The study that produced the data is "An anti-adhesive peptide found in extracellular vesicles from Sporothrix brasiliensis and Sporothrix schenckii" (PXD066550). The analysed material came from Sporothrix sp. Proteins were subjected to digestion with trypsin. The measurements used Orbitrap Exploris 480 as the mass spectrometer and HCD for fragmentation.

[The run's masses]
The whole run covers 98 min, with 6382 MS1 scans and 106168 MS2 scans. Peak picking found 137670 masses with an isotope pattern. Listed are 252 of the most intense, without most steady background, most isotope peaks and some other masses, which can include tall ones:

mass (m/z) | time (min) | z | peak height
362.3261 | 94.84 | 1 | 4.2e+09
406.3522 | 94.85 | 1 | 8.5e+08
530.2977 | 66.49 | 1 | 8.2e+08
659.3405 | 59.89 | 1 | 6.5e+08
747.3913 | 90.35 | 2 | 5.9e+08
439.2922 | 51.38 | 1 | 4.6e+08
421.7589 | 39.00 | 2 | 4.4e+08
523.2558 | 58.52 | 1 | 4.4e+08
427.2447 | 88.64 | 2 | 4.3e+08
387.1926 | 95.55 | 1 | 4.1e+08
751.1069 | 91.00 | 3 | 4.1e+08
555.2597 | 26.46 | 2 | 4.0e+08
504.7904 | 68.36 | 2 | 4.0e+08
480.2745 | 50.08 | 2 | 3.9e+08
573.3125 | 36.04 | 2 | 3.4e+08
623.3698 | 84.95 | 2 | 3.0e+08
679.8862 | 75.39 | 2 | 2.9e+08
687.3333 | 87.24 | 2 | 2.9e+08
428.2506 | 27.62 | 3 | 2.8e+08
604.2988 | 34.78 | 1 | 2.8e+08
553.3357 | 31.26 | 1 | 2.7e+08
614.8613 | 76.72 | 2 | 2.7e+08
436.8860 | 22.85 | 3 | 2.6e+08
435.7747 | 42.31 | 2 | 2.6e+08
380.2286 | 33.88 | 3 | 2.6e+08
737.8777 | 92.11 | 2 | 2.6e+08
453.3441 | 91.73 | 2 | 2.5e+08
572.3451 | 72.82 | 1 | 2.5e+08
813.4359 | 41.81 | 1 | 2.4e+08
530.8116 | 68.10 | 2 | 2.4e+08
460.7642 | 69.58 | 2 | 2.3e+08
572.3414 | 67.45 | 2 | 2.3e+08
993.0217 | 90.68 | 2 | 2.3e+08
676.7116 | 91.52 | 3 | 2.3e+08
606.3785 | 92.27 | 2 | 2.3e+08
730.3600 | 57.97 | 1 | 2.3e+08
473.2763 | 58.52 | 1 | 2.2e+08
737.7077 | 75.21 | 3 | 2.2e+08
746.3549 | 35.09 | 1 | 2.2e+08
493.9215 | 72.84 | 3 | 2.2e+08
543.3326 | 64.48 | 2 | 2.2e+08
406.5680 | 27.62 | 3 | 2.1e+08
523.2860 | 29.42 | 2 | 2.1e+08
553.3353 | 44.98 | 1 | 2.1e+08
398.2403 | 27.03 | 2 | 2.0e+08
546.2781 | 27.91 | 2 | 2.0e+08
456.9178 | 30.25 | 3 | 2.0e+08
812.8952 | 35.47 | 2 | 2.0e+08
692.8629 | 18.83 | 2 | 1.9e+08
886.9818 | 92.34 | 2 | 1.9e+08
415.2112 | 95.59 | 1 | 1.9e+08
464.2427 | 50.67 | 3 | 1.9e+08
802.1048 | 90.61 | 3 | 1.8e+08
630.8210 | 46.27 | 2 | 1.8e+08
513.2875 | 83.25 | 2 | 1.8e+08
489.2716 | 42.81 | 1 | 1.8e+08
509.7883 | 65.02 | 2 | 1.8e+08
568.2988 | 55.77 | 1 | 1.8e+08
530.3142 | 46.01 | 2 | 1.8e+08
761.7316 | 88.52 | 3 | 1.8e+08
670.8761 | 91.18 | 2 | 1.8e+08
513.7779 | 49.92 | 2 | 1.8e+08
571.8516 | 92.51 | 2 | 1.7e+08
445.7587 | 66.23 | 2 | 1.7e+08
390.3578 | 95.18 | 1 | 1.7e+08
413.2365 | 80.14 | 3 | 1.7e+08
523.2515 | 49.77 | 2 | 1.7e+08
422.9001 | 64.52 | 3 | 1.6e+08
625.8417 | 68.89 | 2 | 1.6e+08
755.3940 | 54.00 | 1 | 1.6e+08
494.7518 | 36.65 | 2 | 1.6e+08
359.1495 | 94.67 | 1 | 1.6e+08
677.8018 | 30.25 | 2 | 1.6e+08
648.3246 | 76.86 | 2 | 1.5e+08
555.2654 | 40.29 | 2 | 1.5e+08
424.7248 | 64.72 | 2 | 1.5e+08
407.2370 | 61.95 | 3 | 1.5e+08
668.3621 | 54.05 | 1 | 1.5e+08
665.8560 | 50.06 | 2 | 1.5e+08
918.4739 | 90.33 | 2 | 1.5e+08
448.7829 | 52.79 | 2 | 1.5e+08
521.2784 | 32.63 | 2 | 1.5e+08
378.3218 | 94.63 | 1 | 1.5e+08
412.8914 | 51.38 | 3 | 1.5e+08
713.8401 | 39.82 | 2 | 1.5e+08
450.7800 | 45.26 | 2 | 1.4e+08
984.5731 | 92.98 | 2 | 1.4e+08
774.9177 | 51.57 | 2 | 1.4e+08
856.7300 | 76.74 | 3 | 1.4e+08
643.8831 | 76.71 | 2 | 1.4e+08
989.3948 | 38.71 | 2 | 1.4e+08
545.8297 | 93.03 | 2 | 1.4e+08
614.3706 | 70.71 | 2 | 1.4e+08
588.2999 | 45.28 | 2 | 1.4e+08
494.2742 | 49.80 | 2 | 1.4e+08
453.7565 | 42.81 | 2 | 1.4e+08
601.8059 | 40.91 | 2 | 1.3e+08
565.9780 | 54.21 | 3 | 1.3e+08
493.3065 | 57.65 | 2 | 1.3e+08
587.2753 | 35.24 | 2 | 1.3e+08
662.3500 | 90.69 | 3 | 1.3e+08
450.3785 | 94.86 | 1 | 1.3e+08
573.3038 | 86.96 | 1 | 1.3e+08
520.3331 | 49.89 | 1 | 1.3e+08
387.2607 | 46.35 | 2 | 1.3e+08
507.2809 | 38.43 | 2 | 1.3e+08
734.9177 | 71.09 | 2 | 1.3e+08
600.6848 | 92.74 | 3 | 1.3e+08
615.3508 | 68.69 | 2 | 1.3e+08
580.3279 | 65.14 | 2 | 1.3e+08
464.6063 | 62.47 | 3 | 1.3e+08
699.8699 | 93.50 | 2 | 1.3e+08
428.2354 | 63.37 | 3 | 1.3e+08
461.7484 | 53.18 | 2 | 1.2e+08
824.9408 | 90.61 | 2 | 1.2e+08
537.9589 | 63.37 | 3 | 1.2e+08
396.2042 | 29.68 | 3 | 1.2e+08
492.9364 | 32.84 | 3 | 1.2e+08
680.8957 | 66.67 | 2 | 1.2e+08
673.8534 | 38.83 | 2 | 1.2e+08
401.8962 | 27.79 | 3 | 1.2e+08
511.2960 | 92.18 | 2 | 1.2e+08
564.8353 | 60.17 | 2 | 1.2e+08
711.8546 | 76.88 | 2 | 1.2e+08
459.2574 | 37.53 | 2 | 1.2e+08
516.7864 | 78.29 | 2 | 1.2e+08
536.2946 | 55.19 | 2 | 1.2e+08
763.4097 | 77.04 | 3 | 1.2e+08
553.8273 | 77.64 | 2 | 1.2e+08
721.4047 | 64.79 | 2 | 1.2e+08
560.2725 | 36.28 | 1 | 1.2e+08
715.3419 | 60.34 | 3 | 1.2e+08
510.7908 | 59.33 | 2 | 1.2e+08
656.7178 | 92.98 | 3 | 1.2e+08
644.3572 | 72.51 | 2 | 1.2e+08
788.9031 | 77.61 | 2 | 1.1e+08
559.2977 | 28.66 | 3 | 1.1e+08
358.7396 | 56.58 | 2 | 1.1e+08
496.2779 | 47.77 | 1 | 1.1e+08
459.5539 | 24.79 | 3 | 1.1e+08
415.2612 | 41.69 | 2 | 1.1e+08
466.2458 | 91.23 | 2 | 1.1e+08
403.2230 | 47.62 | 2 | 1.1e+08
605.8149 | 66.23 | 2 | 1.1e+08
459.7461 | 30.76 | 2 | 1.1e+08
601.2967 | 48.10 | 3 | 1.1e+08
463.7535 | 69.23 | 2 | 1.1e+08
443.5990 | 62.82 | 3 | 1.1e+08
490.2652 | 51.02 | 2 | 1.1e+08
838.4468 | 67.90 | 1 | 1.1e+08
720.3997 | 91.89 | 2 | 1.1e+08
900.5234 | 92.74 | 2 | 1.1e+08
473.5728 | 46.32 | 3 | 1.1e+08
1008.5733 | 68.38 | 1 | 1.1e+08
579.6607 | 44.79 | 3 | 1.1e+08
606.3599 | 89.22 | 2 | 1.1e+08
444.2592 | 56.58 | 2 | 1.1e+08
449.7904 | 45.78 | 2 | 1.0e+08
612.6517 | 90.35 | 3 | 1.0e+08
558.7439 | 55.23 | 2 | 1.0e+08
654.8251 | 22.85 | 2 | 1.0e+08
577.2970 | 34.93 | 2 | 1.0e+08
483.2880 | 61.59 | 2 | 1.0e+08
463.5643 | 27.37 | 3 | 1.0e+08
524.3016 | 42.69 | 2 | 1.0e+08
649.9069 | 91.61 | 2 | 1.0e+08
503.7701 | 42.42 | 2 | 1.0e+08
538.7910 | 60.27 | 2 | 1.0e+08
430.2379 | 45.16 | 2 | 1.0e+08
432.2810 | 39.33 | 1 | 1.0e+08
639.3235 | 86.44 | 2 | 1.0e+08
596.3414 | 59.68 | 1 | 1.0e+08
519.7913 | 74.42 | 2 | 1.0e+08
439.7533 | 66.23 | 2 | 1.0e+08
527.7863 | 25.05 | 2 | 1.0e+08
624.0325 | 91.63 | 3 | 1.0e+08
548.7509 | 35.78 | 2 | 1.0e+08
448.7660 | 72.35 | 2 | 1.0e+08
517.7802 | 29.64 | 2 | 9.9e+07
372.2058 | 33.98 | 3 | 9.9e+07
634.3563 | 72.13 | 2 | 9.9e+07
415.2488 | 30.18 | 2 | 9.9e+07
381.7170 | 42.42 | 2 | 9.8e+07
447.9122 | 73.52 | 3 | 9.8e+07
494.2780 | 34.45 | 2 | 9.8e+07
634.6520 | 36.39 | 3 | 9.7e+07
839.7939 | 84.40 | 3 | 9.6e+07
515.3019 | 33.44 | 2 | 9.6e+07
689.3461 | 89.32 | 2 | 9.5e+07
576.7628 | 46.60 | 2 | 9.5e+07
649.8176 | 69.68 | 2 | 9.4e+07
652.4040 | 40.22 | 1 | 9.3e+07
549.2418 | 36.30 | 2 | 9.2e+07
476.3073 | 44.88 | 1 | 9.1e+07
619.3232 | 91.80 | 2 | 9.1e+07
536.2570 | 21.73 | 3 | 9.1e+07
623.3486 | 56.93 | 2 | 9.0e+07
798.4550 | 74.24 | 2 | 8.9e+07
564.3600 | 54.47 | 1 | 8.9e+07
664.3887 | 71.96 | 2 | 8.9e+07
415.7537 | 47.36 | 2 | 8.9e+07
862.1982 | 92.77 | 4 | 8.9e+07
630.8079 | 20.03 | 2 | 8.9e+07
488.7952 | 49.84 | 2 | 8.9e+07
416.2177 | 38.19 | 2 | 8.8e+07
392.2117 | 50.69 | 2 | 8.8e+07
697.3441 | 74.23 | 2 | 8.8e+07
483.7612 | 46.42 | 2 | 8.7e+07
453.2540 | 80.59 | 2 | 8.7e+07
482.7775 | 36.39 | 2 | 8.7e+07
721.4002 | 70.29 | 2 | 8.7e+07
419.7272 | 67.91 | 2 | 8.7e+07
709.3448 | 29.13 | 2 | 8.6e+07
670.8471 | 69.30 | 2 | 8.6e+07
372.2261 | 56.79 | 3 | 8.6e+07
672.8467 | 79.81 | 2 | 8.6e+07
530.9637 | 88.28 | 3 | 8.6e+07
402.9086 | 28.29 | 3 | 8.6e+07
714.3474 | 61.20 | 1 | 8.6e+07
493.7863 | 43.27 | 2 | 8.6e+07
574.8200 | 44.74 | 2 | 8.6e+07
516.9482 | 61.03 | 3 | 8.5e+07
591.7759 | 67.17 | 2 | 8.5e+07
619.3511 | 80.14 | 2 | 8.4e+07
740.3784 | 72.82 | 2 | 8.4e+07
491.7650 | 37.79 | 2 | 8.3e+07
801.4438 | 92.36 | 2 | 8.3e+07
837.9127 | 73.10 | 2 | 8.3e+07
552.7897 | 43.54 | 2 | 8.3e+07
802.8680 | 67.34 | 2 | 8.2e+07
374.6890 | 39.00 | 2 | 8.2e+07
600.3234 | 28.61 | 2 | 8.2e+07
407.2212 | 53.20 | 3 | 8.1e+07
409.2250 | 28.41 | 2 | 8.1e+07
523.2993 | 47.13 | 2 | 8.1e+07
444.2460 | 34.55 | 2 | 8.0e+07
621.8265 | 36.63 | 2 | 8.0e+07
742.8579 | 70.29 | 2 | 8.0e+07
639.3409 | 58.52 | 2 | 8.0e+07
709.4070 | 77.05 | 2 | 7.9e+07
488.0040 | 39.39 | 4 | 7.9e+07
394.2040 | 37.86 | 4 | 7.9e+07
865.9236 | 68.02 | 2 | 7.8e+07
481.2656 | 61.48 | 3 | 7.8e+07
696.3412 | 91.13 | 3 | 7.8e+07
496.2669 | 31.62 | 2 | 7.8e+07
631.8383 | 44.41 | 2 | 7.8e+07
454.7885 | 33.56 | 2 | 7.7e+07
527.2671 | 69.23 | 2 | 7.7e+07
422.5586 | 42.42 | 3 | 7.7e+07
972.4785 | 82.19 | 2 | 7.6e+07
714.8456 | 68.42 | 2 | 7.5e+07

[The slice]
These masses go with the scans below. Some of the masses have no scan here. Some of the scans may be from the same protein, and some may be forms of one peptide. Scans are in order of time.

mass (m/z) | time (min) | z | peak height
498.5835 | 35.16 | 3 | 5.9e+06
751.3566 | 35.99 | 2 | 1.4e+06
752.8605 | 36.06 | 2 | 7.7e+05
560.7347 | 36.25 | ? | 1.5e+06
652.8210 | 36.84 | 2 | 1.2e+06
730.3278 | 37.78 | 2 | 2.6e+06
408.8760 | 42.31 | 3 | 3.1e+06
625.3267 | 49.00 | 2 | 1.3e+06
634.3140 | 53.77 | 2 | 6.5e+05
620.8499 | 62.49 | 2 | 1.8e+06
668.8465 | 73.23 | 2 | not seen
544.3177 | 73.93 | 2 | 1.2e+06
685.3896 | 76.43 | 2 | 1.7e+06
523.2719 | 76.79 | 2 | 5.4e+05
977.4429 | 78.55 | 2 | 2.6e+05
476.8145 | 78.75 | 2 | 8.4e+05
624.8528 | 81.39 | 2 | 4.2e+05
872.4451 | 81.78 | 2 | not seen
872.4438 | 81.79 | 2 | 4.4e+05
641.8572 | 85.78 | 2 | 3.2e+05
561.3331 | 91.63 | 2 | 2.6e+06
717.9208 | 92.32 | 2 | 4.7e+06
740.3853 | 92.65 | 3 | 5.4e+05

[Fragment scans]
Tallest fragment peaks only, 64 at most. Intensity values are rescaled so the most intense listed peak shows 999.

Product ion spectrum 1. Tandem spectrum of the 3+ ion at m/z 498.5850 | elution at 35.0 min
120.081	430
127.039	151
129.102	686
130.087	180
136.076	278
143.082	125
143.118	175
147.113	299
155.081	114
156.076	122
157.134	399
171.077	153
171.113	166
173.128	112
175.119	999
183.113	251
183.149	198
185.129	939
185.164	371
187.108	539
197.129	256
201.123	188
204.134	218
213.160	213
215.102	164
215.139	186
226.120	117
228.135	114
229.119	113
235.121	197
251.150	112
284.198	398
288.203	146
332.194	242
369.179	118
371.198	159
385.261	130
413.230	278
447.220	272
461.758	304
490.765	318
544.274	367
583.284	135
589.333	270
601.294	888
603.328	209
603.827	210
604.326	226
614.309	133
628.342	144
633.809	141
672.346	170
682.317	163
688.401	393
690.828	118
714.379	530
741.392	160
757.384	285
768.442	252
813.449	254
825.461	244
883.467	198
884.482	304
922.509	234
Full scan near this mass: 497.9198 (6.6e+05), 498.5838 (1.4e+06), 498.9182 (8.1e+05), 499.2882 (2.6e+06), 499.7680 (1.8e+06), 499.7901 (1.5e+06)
Putative IDs:
1. LNDDNPHVEATLR: very strong, 99%
Fragment matches: 175.12: y1; 688.40: y6; 461.76: y8++; 413.23: y7++; 589.33: y5; 825.46: y7; 922.51: y8; 682.32: y12-NH3++; 288.20: y2; 633.81: y11++; 690.83: y12++; 228.14: b2

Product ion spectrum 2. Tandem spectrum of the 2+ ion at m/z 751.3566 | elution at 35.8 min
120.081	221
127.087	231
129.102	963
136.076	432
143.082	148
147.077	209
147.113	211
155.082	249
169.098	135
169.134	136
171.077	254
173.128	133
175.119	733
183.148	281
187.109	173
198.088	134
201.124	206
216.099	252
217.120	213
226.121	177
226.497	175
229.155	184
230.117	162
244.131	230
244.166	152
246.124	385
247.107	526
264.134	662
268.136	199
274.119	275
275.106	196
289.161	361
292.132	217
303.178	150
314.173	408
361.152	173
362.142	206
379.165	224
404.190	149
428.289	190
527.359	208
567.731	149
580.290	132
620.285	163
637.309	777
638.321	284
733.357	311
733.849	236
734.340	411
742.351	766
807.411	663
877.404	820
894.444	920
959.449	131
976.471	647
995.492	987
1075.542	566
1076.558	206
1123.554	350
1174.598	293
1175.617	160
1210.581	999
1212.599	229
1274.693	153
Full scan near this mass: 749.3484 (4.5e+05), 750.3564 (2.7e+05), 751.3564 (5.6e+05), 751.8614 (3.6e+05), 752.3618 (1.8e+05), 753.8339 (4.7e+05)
Putative IDs:
1. QYSQTSGLGNYQR: very strong, 99%
Fragment matches: 1210.58: y11; 995.49: y9; 894.44: y8; 877.40: y8-NH3; 637.31: y5; 742.35: prec-H2O++; 175.12: y1; 807.41: y7; 264.13: a2; 136.08: Y immonium; 1123.55: y10; 733.36: y6-NH3; 274.12: b2-H2O; 216.10: int. SQ; 379.17: b3; 292.13: b2; 275.11: b2-NH3; 361.15: b3-H2O; 620.29: y5-NH3; 303.18: y2; 198.09: int. SQ-H2O; 580.29: y4

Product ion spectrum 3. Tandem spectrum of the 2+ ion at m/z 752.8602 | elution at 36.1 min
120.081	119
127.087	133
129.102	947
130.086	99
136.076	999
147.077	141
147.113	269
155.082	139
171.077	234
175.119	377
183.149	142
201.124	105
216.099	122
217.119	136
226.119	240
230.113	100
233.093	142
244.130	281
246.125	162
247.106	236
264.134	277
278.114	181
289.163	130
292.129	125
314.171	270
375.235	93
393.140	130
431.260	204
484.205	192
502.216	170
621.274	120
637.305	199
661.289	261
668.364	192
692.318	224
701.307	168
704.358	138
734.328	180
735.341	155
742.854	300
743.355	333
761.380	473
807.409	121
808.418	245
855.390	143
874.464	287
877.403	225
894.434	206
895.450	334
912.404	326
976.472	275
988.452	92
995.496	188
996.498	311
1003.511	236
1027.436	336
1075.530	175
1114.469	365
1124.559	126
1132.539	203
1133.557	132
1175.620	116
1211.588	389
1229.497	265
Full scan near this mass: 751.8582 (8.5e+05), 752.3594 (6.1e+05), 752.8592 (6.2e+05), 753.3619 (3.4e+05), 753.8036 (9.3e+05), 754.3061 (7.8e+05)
Putative IDs:
1. QYSQTSGLGNYQR as its M+3 isotope: moderate, 80%
Fragment matches: 136.08: Y immonium; 175.12: y1; 996.50: y9 M+1; 264.13: a2; 808.42: y7 M+1; 894.43: y8; 637.31: y5; 995.50: y9; 292.13: b2; 807.41: y7

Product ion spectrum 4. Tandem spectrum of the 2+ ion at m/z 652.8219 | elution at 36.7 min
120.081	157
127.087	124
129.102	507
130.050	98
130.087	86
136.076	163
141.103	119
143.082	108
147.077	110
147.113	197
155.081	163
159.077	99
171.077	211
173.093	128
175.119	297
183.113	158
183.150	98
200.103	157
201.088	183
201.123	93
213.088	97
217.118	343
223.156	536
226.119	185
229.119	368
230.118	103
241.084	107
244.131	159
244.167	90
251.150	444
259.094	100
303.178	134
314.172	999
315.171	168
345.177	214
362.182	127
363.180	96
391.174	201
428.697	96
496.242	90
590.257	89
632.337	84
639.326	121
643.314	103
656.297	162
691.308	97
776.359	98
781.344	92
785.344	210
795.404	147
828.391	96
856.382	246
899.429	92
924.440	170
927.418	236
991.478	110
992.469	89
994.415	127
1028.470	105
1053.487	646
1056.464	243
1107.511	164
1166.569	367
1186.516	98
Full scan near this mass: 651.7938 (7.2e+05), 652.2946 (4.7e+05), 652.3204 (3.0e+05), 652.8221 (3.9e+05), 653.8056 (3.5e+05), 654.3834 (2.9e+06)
Putative IDs:
1. HLEEYASEGLR as its M+1 isotope: very strong, 99%
Fragment matches: 1053.49: y9; 223.16: a2; 251.15: b2; 1166.57: y10; 175.12: y1; 924.44: y8; 136.08: Y immonium; 795.40: y7; 362.18: b3-H2O; 643.31: prec-H2O++; 632.34: y6

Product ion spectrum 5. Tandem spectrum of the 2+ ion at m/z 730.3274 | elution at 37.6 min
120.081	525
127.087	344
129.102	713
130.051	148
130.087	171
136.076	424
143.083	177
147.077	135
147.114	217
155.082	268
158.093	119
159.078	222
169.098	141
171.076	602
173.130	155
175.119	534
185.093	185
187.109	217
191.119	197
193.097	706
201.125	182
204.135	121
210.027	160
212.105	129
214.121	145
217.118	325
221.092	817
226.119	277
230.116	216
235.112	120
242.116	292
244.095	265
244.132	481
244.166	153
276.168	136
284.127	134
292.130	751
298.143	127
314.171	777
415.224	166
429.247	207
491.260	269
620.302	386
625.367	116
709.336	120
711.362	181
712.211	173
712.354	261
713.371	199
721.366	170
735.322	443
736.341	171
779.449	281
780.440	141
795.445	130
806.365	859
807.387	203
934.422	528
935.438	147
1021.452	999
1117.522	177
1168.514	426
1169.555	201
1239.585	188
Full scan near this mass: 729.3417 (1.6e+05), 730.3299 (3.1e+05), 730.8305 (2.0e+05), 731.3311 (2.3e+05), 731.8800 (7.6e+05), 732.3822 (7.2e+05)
Putative IDs:
1. GYAFSQADESQTR: very strong, 99%
Fragment matches: 1021.45: y9; 806.37: y7; 221.09: b2; 292.13: b3; 193.10: a2; 175.12: y1; 934.42: y8; 120.08: F immonium; 735.32: y6; 1168.51: y10; 136.08: Y immonium; 620.30: y5; 491.26: y4; 230.12: int. QT; 276.17: y2; 212.11: int. QT-H2O; 158.09: y1-NH3

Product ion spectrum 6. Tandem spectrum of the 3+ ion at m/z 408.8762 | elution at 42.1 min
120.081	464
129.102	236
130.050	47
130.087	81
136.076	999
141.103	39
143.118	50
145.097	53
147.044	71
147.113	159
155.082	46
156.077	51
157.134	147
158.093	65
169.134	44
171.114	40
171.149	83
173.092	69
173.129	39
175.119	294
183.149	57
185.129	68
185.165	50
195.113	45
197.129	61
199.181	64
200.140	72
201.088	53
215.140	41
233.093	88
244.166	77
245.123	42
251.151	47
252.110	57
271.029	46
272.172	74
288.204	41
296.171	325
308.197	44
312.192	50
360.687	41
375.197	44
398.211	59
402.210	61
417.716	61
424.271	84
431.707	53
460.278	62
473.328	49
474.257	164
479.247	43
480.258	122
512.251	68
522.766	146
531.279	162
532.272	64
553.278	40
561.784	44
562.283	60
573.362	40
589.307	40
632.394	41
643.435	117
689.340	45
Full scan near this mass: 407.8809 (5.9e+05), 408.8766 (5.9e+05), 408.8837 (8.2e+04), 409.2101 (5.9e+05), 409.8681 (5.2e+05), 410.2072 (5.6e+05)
Putative IDs:
1. YNIQDYRPR: very strong, 99%
Fragment matches: 136.08: Y immonium; 296.17: y4++; 175.12: y1; 474.26: y7++; 531.28: y8++; 522.77: y8-NH3++; 272.17: y2; 158.09: y1-NH3; 417.72: y6++; 689.34: y5-NH3

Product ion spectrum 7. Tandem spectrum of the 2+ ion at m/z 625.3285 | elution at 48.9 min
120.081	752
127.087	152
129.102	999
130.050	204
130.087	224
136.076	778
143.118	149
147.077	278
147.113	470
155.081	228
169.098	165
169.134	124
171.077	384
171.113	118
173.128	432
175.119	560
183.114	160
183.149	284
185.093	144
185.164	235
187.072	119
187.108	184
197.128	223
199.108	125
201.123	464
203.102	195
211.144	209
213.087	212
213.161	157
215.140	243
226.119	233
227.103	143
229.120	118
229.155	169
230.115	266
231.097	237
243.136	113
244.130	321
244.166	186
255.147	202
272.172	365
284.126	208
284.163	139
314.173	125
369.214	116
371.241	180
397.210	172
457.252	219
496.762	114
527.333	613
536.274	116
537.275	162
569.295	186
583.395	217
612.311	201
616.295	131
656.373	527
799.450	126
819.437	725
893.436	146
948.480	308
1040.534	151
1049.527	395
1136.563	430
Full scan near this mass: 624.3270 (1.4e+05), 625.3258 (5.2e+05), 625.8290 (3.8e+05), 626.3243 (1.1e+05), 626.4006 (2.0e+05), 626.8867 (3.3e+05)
Putative IDs:
1. ISTEYEGVVPR: very strong, 99%
Fragment matches: 136.08: Y immonium; 819.44: y7; 527.33: y5; 175.12: y1; 656.37: y6; 201.12: b2; 173.13: a2; 1136.56: y10; 1049.53: y9; 272.17: y2; 948.48: y8; 255.15: y2-NH3; 371.24: y3; 183.11: b2-H2O; 284.16: b3-H2O

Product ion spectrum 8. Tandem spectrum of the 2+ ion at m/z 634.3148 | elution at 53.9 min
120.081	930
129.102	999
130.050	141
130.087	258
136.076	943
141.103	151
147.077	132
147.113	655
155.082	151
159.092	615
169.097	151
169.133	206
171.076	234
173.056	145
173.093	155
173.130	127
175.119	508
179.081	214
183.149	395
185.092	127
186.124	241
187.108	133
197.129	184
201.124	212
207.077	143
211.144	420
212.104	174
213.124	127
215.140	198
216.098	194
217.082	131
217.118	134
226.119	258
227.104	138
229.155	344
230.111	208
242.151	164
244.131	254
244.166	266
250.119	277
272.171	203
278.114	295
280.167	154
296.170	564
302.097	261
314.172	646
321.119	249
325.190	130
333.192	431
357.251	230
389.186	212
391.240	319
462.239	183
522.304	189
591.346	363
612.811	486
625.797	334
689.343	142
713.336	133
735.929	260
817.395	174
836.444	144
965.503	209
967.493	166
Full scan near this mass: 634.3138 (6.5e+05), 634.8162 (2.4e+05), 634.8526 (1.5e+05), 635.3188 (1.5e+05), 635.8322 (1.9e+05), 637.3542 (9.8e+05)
Compared with scan 6, the neutral mass is about 43.01 Da heavier. Shared peaks include scan 6's y1, y2 and y4++.
Putative IDs:
1. [Carbamyl]-YNIQDYRPR: strong, 90%
Fragment matches: 136.08: Y immonium; 296.17: y4++; 175.12: y1; 591.35: y4; 625.80: prec-NH3++; 321.12: b2; 179.08: a1; 272.17: y2; 817.40: y6-NH3; 207.08: b1; 689.34: y5-NH3

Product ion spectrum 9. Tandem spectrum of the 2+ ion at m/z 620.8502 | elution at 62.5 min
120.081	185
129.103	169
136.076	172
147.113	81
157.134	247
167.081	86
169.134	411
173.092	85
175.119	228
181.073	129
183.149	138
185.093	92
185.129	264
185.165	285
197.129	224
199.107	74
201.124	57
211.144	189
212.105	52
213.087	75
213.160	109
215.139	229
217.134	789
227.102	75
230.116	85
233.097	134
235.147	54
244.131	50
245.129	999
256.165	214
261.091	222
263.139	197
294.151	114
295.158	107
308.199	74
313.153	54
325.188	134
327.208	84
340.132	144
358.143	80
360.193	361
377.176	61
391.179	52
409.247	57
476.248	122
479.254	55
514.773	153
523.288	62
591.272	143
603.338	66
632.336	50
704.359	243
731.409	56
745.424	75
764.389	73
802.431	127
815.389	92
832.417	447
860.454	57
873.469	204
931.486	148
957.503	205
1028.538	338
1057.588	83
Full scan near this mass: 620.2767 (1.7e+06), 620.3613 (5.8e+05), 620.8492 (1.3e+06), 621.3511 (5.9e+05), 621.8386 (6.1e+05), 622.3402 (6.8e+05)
Putative IDs:
1. VLPVQLDVSDR: very strong, 99%
Fragment matches: 832.42: y7; 1028.54: y9; 185.17: a2; 704.36: y6; 175.12: y1; 514.77: y9++; 931.49: y8; 591.27: y5; 325.19: int. PVQ; 476.25: y4; 213.16: b2; 815.39: y7-NH3; 377.18: y3

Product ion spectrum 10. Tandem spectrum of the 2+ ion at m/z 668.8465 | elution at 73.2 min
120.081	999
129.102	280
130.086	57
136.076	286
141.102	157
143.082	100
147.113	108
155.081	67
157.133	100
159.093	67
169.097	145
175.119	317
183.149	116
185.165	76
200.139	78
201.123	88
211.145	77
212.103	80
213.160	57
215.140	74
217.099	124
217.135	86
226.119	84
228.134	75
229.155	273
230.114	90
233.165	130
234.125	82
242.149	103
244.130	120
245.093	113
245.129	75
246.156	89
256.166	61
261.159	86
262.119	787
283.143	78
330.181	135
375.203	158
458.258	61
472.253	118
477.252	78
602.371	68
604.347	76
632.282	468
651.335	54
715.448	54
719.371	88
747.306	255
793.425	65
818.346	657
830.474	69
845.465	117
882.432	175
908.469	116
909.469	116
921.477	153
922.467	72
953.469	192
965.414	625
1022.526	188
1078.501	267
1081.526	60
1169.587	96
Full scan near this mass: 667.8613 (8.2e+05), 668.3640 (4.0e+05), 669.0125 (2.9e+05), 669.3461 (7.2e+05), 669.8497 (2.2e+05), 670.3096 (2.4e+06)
Putative IDs:
1. [Carbamyl]-VLQAYDTTQVR: very weak, 35%
Fragment matches: 175.12: y1; 136.08: Y immonium; 953.47: y8; 882.43: y7; 143.08: b1; 719.37: y6; 604.35: y5; 256.17: b2; 1081.53: y9

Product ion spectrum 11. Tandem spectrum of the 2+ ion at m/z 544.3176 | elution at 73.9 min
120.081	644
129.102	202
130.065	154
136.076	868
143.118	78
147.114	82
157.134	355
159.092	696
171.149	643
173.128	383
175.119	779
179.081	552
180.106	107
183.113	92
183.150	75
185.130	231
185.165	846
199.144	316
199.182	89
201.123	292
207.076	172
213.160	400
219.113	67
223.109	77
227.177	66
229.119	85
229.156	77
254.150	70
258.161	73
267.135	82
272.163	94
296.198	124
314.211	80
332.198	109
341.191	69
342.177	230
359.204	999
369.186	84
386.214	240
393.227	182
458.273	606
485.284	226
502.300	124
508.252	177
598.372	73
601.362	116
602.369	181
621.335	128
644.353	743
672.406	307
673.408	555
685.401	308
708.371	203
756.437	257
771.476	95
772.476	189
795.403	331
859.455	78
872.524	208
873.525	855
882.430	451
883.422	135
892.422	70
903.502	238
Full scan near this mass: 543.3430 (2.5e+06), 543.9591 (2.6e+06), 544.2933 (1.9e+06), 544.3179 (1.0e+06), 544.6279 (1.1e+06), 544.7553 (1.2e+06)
Putative IDs:
1. ALFASIVGPGR: weak, 50%
2. ALFASLVGPGR: weak, 50%
Mass alone cannot separate the I and L versions.
Fragment matches for the first candidate: 175.12: y1; 120.08: F immonium; 157.13: a2; 685.40: y7; 756.44: y8; 386.21: y4; 903.50: y9; 185.13: b2; 485.28: y5; 332.20: b3; 272.16: int. ASI; 369.19: y4-NH3; 598.37: y6; 254.15: int. VGP
Looks chimeric with: LVTVAVLVDR, charge 2, m/z 542.84; its peaks: 213.16: b2; 502.30: y4; 672.41: y6; 771.48: y7; 872.52: y8

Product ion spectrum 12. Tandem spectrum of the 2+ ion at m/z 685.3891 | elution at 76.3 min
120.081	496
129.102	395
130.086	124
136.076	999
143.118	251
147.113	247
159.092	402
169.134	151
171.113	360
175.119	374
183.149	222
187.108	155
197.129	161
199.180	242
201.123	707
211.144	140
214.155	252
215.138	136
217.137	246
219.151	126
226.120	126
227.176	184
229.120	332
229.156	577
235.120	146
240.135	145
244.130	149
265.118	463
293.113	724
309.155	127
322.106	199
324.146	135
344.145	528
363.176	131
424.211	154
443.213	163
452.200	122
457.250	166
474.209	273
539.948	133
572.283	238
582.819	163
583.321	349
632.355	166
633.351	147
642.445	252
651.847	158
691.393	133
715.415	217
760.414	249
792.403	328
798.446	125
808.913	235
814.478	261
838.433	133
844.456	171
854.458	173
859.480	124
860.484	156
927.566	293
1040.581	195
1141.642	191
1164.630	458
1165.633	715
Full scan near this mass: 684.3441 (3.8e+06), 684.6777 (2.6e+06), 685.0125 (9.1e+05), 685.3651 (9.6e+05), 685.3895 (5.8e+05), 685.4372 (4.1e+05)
Putative IDs:
1. DIDVLVNNAGLVK: very strong, 99%
Fragment matches: 201.12: a2; 229.16: y2-NH3; 344.15: b3; 129.10: y1-H2O; 229.12: b2; 927.57: y9; 814.48: y8; 147.11: y1; 715.42: y7; 1141.64: y11; 443.21: b4; 130.09: y1-NH3

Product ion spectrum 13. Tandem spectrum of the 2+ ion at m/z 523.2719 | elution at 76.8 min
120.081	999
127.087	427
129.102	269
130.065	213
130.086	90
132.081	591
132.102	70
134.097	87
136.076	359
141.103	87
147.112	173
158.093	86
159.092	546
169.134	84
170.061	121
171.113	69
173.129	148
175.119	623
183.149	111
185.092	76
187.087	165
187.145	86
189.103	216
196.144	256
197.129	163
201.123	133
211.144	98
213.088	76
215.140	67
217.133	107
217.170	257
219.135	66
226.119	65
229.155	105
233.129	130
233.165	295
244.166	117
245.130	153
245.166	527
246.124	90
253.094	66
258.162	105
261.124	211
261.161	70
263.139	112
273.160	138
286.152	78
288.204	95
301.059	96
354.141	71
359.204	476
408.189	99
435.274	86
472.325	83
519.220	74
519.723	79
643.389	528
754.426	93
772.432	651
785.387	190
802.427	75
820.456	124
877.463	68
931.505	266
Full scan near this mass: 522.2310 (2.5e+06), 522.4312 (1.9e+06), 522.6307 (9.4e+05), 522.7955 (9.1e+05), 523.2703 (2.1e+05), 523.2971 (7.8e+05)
Putative IDs:
1. FLFEQFSK: moderate, 75%
Fragment matches: 120.08: F immonium; 233.17: a2; 129.10: y1-H2O; 785.39: y6; 147.11: y1; 130.09: y1-NH3; 261.16: b2

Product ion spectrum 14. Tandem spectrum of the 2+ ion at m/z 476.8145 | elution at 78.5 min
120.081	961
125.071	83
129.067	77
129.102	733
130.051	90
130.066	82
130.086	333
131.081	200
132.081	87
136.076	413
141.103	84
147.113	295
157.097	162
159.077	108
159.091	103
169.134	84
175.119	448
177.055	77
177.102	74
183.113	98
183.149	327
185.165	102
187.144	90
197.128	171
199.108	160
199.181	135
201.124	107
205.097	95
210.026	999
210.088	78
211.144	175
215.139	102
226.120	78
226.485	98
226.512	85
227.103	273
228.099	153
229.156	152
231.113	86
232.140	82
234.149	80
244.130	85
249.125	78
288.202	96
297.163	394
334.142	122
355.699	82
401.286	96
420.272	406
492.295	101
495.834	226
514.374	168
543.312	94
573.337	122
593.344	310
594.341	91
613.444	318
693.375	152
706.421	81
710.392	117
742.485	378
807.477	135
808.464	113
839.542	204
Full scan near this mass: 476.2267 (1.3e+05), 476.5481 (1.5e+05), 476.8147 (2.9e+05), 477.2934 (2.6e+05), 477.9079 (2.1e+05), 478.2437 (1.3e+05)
Putative IDs:
1. LPVELLLR: weak, 45%
2. IPEVLLLR: weak, 45%
More than one peptide fits the precursor and some of the fragments.
Fragment matches for the first candidate: 175.12: y1; 420.27: y7++; 742.49: y6; 183.15: a2; 839.54: y7; 211.14: b2; 514.37: y4; 288.20: y2; 401.29: y3

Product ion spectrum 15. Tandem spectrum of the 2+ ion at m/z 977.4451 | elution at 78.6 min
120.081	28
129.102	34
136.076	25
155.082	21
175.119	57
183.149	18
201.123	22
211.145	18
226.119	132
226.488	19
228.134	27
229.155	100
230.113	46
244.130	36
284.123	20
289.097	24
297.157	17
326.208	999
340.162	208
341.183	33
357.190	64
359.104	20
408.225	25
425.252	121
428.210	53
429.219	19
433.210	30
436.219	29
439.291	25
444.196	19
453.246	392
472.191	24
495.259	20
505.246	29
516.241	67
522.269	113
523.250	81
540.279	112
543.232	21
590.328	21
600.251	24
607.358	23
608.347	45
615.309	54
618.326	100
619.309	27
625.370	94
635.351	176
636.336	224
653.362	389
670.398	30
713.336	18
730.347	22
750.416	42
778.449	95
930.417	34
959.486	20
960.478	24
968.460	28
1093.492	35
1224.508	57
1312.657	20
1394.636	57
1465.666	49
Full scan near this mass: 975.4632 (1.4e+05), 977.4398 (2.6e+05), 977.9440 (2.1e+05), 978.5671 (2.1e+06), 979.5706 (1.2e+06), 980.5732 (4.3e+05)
Putative IDs:
1. QC[Carbamidomethyl]SIAGIMYAEDVPEDR: strong, 90%
Fragment matches: 516.24: y4; 1394.64: y12; 1224.51: y10; 175.12: y1; 615.31: y5; 1465.67: y13; 1093.49: y9; 930.42: y8; 136.08: Y immonium; 472.19: b4-NH3; 289.10: b2; 600.25: b6-NH3; 730.35: b7; 359.10: b3-NH3; 713.34: b7-NH3

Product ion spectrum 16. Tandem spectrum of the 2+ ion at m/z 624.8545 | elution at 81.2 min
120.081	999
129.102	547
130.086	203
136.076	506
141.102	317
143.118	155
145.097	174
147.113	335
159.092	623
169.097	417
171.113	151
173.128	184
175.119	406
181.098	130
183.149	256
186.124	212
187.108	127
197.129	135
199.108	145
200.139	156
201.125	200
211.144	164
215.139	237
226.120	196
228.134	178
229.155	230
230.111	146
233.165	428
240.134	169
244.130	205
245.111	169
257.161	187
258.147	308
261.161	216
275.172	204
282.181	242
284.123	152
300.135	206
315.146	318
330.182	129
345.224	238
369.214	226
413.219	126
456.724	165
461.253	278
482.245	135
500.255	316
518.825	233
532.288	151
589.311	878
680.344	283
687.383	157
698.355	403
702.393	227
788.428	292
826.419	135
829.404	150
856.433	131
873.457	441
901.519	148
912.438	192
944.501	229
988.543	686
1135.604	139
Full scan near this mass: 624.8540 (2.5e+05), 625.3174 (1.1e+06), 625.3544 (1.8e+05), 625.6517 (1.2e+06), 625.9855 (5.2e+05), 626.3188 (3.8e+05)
Putative IDs:
1. IFSLTLNDGIR: very strong, 99%
Fragment matches: 120.08: F immonium; 988.54: y9; 233.17: a2; 175.12: y1; 788.43: y7; 345.22: y3; 261.16: b2; 687.38: y6; 901.52: y8; 1135.60: y10; 330.18: b3-H2O

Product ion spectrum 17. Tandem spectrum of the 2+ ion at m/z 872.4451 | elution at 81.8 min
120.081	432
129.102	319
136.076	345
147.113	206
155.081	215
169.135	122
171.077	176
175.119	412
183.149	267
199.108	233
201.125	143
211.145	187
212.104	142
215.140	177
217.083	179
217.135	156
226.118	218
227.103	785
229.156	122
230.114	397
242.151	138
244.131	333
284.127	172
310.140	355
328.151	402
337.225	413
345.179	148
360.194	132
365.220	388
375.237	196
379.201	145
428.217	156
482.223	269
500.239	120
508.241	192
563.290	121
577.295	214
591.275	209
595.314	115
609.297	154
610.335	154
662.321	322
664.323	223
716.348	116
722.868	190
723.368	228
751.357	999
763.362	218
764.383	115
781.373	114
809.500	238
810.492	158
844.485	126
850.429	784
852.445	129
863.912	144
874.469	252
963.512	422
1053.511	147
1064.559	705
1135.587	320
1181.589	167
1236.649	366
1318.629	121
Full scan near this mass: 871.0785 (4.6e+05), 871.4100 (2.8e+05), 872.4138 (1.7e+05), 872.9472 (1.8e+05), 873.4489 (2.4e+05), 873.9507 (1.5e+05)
Putative IDs:
1. [Gln->pyro-Glu]-QGLPETATLVSSSDLSR: very strong, 99%
Fragment matches: 751.36: y7; 227.10: int. PE; 850.43: y8; 1064.56: y10; 963.51: y9; 175.12: y1; 328.15: int. PET; 1236.65: y12; 310.14: int. PET-H2O; 662.32: b7-H2O; 1135.59: y11; 183.15: int. LP-CO; 199.11: int. PE-CO; 723.37: y14-NH3++; 664.32: y6; 763.36: b8-H2O; 577.30: y5; 591.28: b6-H2O; 375.24: y3; 508.24: b5; 722.87: y14-H2O++; 211.15: int. LP; 215.14: int. TL; 609.30: b6; 379.20: b4; 201.13: int. LS; 500.24: int. PETAT; 781.37: b8

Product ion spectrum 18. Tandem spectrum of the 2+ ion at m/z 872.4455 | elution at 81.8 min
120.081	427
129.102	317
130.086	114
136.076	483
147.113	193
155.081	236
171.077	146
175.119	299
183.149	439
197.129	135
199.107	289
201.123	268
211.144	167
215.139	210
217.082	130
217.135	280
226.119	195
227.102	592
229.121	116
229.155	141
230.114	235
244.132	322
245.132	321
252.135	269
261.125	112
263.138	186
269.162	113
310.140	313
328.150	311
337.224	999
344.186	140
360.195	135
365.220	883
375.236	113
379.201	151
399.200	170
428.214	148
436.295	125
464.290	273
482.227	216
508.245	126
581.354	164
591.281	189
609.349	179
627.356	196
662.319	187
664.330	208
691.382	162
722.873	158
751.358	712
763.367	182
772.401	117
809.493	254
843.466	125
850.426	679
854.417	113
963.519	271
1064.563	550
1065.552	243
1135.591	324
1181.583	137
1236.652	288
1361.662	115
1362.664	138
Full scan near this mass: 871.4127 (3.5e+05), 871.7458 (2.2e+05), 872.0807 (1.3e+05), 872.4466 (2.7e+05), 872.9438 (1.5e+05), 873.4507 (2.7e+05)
The same precursor as scan 17 and at about the same time. The peaks in common include that scan's y3, y6, y7, y8, y9, y10, y11 and y12.
Putative IDs:
1. [Gln->pyro-Glu]-QGLPETATLVSSSDLSR: very strong, 99%
Fragment matches: 751.36: y7; 850.43: y8; 1064.56: y10; 1135.59: y11; 310.14: int. PET-H2O; 328.15: int. PET; 175.12: y1; 1236.65: y12; 963.52: y9; 664.33: y6; 591.28: b6-H2O; 662.32: b7-H2O; 763.37: b8-H2O; 722.87: y14-H2O++; 379.20: b4; 508.25: b5; 375.24: y3

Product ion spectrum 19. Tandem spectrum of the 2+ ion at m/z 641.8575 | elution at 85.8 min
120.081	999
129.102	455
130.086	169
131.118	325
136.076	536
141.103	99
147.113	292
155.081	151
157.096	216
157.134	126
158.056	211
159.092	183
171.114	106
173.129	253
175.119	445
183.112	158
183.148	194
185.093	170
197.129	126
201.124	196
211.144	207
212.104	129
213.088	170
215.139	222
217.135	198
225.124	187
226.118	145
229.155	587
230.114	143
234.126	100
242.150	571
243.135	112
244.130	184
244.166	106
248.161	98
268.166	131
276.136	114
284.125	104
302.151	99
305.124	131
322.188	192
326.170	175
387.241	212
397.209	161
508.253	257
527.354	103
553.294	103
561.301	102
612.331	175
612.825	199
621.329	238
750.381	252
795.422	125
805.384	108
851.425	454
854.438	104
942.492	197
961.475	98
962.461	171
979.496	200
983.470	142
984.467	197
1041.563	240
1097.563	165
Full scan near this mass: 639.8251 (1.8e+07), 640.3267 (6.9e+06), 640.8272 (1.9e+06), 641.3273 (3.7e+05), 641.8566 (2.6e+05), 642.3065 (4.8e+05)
Putative IDs:
1. LQVFLESFATK: strong, 95%
Fragment matches: 120.08: F immonium; 242.15: b2; 129.10: y1-H2O; 147.11: y1; 1041.56: y9; 942.49: y8; 225.12: b2-NH3; 130.09: y1-NH3; 795.42: y7; 553.29: y5; 248.16: y2

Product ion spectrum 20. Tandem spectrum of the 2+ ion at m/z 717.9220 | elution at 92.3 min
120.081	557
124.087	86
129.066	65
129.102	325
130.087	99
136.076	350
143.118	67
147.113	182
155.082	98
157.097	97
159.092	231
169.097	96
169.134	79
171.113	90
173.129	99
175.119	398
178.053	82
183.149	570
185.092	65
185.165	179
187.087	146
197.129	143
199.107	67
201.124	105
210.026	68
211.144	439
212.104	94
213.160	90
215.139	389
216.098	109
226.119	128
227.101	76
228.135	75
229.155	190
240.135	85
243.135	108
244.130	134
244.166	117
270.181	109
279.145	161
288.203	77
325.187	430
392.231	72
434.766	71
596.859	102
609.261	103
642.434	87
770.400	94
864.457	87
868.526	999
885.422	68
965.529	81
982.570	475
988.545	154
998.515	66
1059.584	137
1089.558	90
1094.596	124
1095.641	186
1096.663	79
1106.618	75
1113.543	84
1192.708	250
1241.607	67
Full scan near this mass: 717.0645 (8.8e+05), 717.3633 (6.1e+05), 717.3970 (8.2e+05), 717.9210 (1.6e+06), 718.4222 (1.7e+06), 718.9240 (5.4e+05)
Putative IDs:
1. ELPLNPEQLLLR: very strong, 99%
Fragment matches: 868.53: y7; 982.57: y8; 325.19: int. PLN; 175.12: y1; 215.14: a2; 1192.71: y10; 243.14: b2; 596.86: y10++; 642.43: y5; 288.20: y2; 434.77: y7++

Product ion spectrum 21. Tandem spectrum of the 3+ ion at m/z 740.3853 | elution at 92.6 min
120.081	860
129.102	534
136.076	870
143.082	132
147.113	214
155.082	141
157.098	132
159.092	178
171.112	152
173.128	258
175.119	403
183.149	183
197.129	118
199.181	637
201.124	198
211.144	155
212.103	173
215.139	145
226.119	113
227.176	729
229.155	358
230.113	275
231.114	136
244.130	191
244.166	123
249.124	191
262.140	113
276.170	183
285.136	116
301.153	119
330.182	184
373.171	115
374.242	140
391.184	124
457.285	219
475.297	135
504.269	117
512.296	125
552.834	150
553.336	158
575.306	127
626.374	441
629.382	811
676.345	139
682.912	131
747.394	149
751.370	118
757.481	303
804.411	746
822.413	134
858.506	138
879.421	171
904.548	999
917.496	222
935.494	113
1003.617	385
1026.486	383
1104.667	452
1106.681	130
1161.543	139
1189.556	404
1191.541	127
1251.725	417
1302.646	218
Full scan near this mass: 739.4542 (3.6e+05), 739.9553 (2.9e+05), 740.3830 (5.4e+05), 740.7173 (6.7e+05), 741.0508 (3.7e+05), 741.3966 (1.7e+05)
Putative IDs:
1. AAELIEHDFYLLGATAIEDK: strong, 90%
Fragment matches: 136.08: Y immonium; 120.08: F immonium; 804.41: y8; 129.10: y1-H2O; 1189.56: b10; 1026.49: b9; 230.11: int. GAT; 917.50: y9; 1302.65: b11; 147.11: y1; 244.13: a3; 212.10: int. GAT-H2O; 879.42: b8; 747.39: y7; 676.35: y6; 143.08: b2; 575.31: y5; 391.18: y3; 301.15: int. GATA; 504.27: y4; 373.17: y3-H2O; 262.14: y2

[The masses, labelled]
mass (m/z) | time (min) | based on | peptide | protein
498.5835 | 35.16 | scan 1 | LNDDNPHVEATLR | DRS2
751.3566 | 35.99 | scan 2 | QYSQTSGLGNYQR | a variant or close relative of DRS2
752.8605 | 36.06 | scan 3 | QYSQTSGLGNYQR as its M+3 isotope (uncertain) | a variant or close relative of DRS2, if the peptide is right
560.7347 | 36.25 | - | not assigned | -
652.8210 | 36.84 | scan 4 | HLEEYASEGLR as its M+1 isotope | DRS2
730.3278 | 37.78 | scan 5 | GYAFSQADESQTR | DRS2
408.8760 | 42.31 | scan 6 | YNIQDYRPR | DRS2
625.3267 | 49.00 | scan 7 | ISTEYEGVVPR | a variant or close relative of DRS2
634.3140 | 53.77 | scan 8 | [Carbamyl]-YNIQDYRPR | DRS2
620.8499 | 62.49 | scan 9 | VLPVQLDVSDR | Oxidoreductase (A0ABP0BFL6)
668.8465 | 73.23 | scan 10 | [Carbamyl]-VLQAYDTTQVR (only a guess) | DRS2, if the peptide is right
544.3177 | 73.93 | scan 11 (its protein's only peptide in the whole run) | ALFASIVGPGR (I or L uncertain) | Ribosomal RNA-processing protein 7 (A0ABP0DU37) (rests on one peptide)
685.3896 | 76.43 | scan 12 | DIDVLVNNAGLVK | Oxidoreductase (A0ABP0BFL6)
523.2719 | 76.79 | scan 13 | FLFEQFSK (uncertain) | DRS2, if the peptide is right
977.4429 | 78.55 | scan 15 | QC[Carbamidomethyl]SIAGIMYAEDVPEDR | DRS2
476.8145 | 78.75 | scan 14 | LPVELLLR (only a guess) | -
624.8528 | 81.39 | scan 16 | IFSLTLNDGIR | PX domain-containing protein (A0ABP0BJB2)
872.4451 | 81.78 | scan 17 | [Gln->pyro-Glu]-QGLPETATLVSSSDLSR | DRS2
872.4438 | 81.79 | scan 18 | [Gln->pyro-Glu]-QGLPETATLVSSSDLSR | DRS2
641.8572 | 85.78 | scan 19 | LQVFLESFATK | PX domain-containing protein (A0ABP0BJB2)
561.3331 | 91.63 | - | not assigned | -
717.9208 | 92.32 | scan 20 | ELPLNPEQLLLR | DRS2
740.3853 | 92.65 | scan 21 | AAELIEHDFYLLGATAIEDK | DRS2

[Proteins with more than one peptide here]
- Scans 1, 2, 4, 5, 6, 7, 8, 15, 17, 18, 20 and 21: 10 peptides of Phospholipid-transporting ATPase (DRS2, A0ABP0DQD1, Sporothrix epigloea) or of its close relatives. Scans 3, 10 and 13 may belong here too.
- Scans 9 and 12: 2 peptides of Oxidoreductase (SEUCBS140593_003542, A0ABP0BFL6, Sporothrix eucalyptigena). These scans cover residues 69-79 and 95-107 of its 272 residues.
- Scans 16 and 19: 2 peptides of PX domain-containing protein (SEUCBS140593_003987, A0ABP0BJB2, Sporothrix eucalyptigena). These scans cover residues 136-146 and 570-580 of its 963 residues.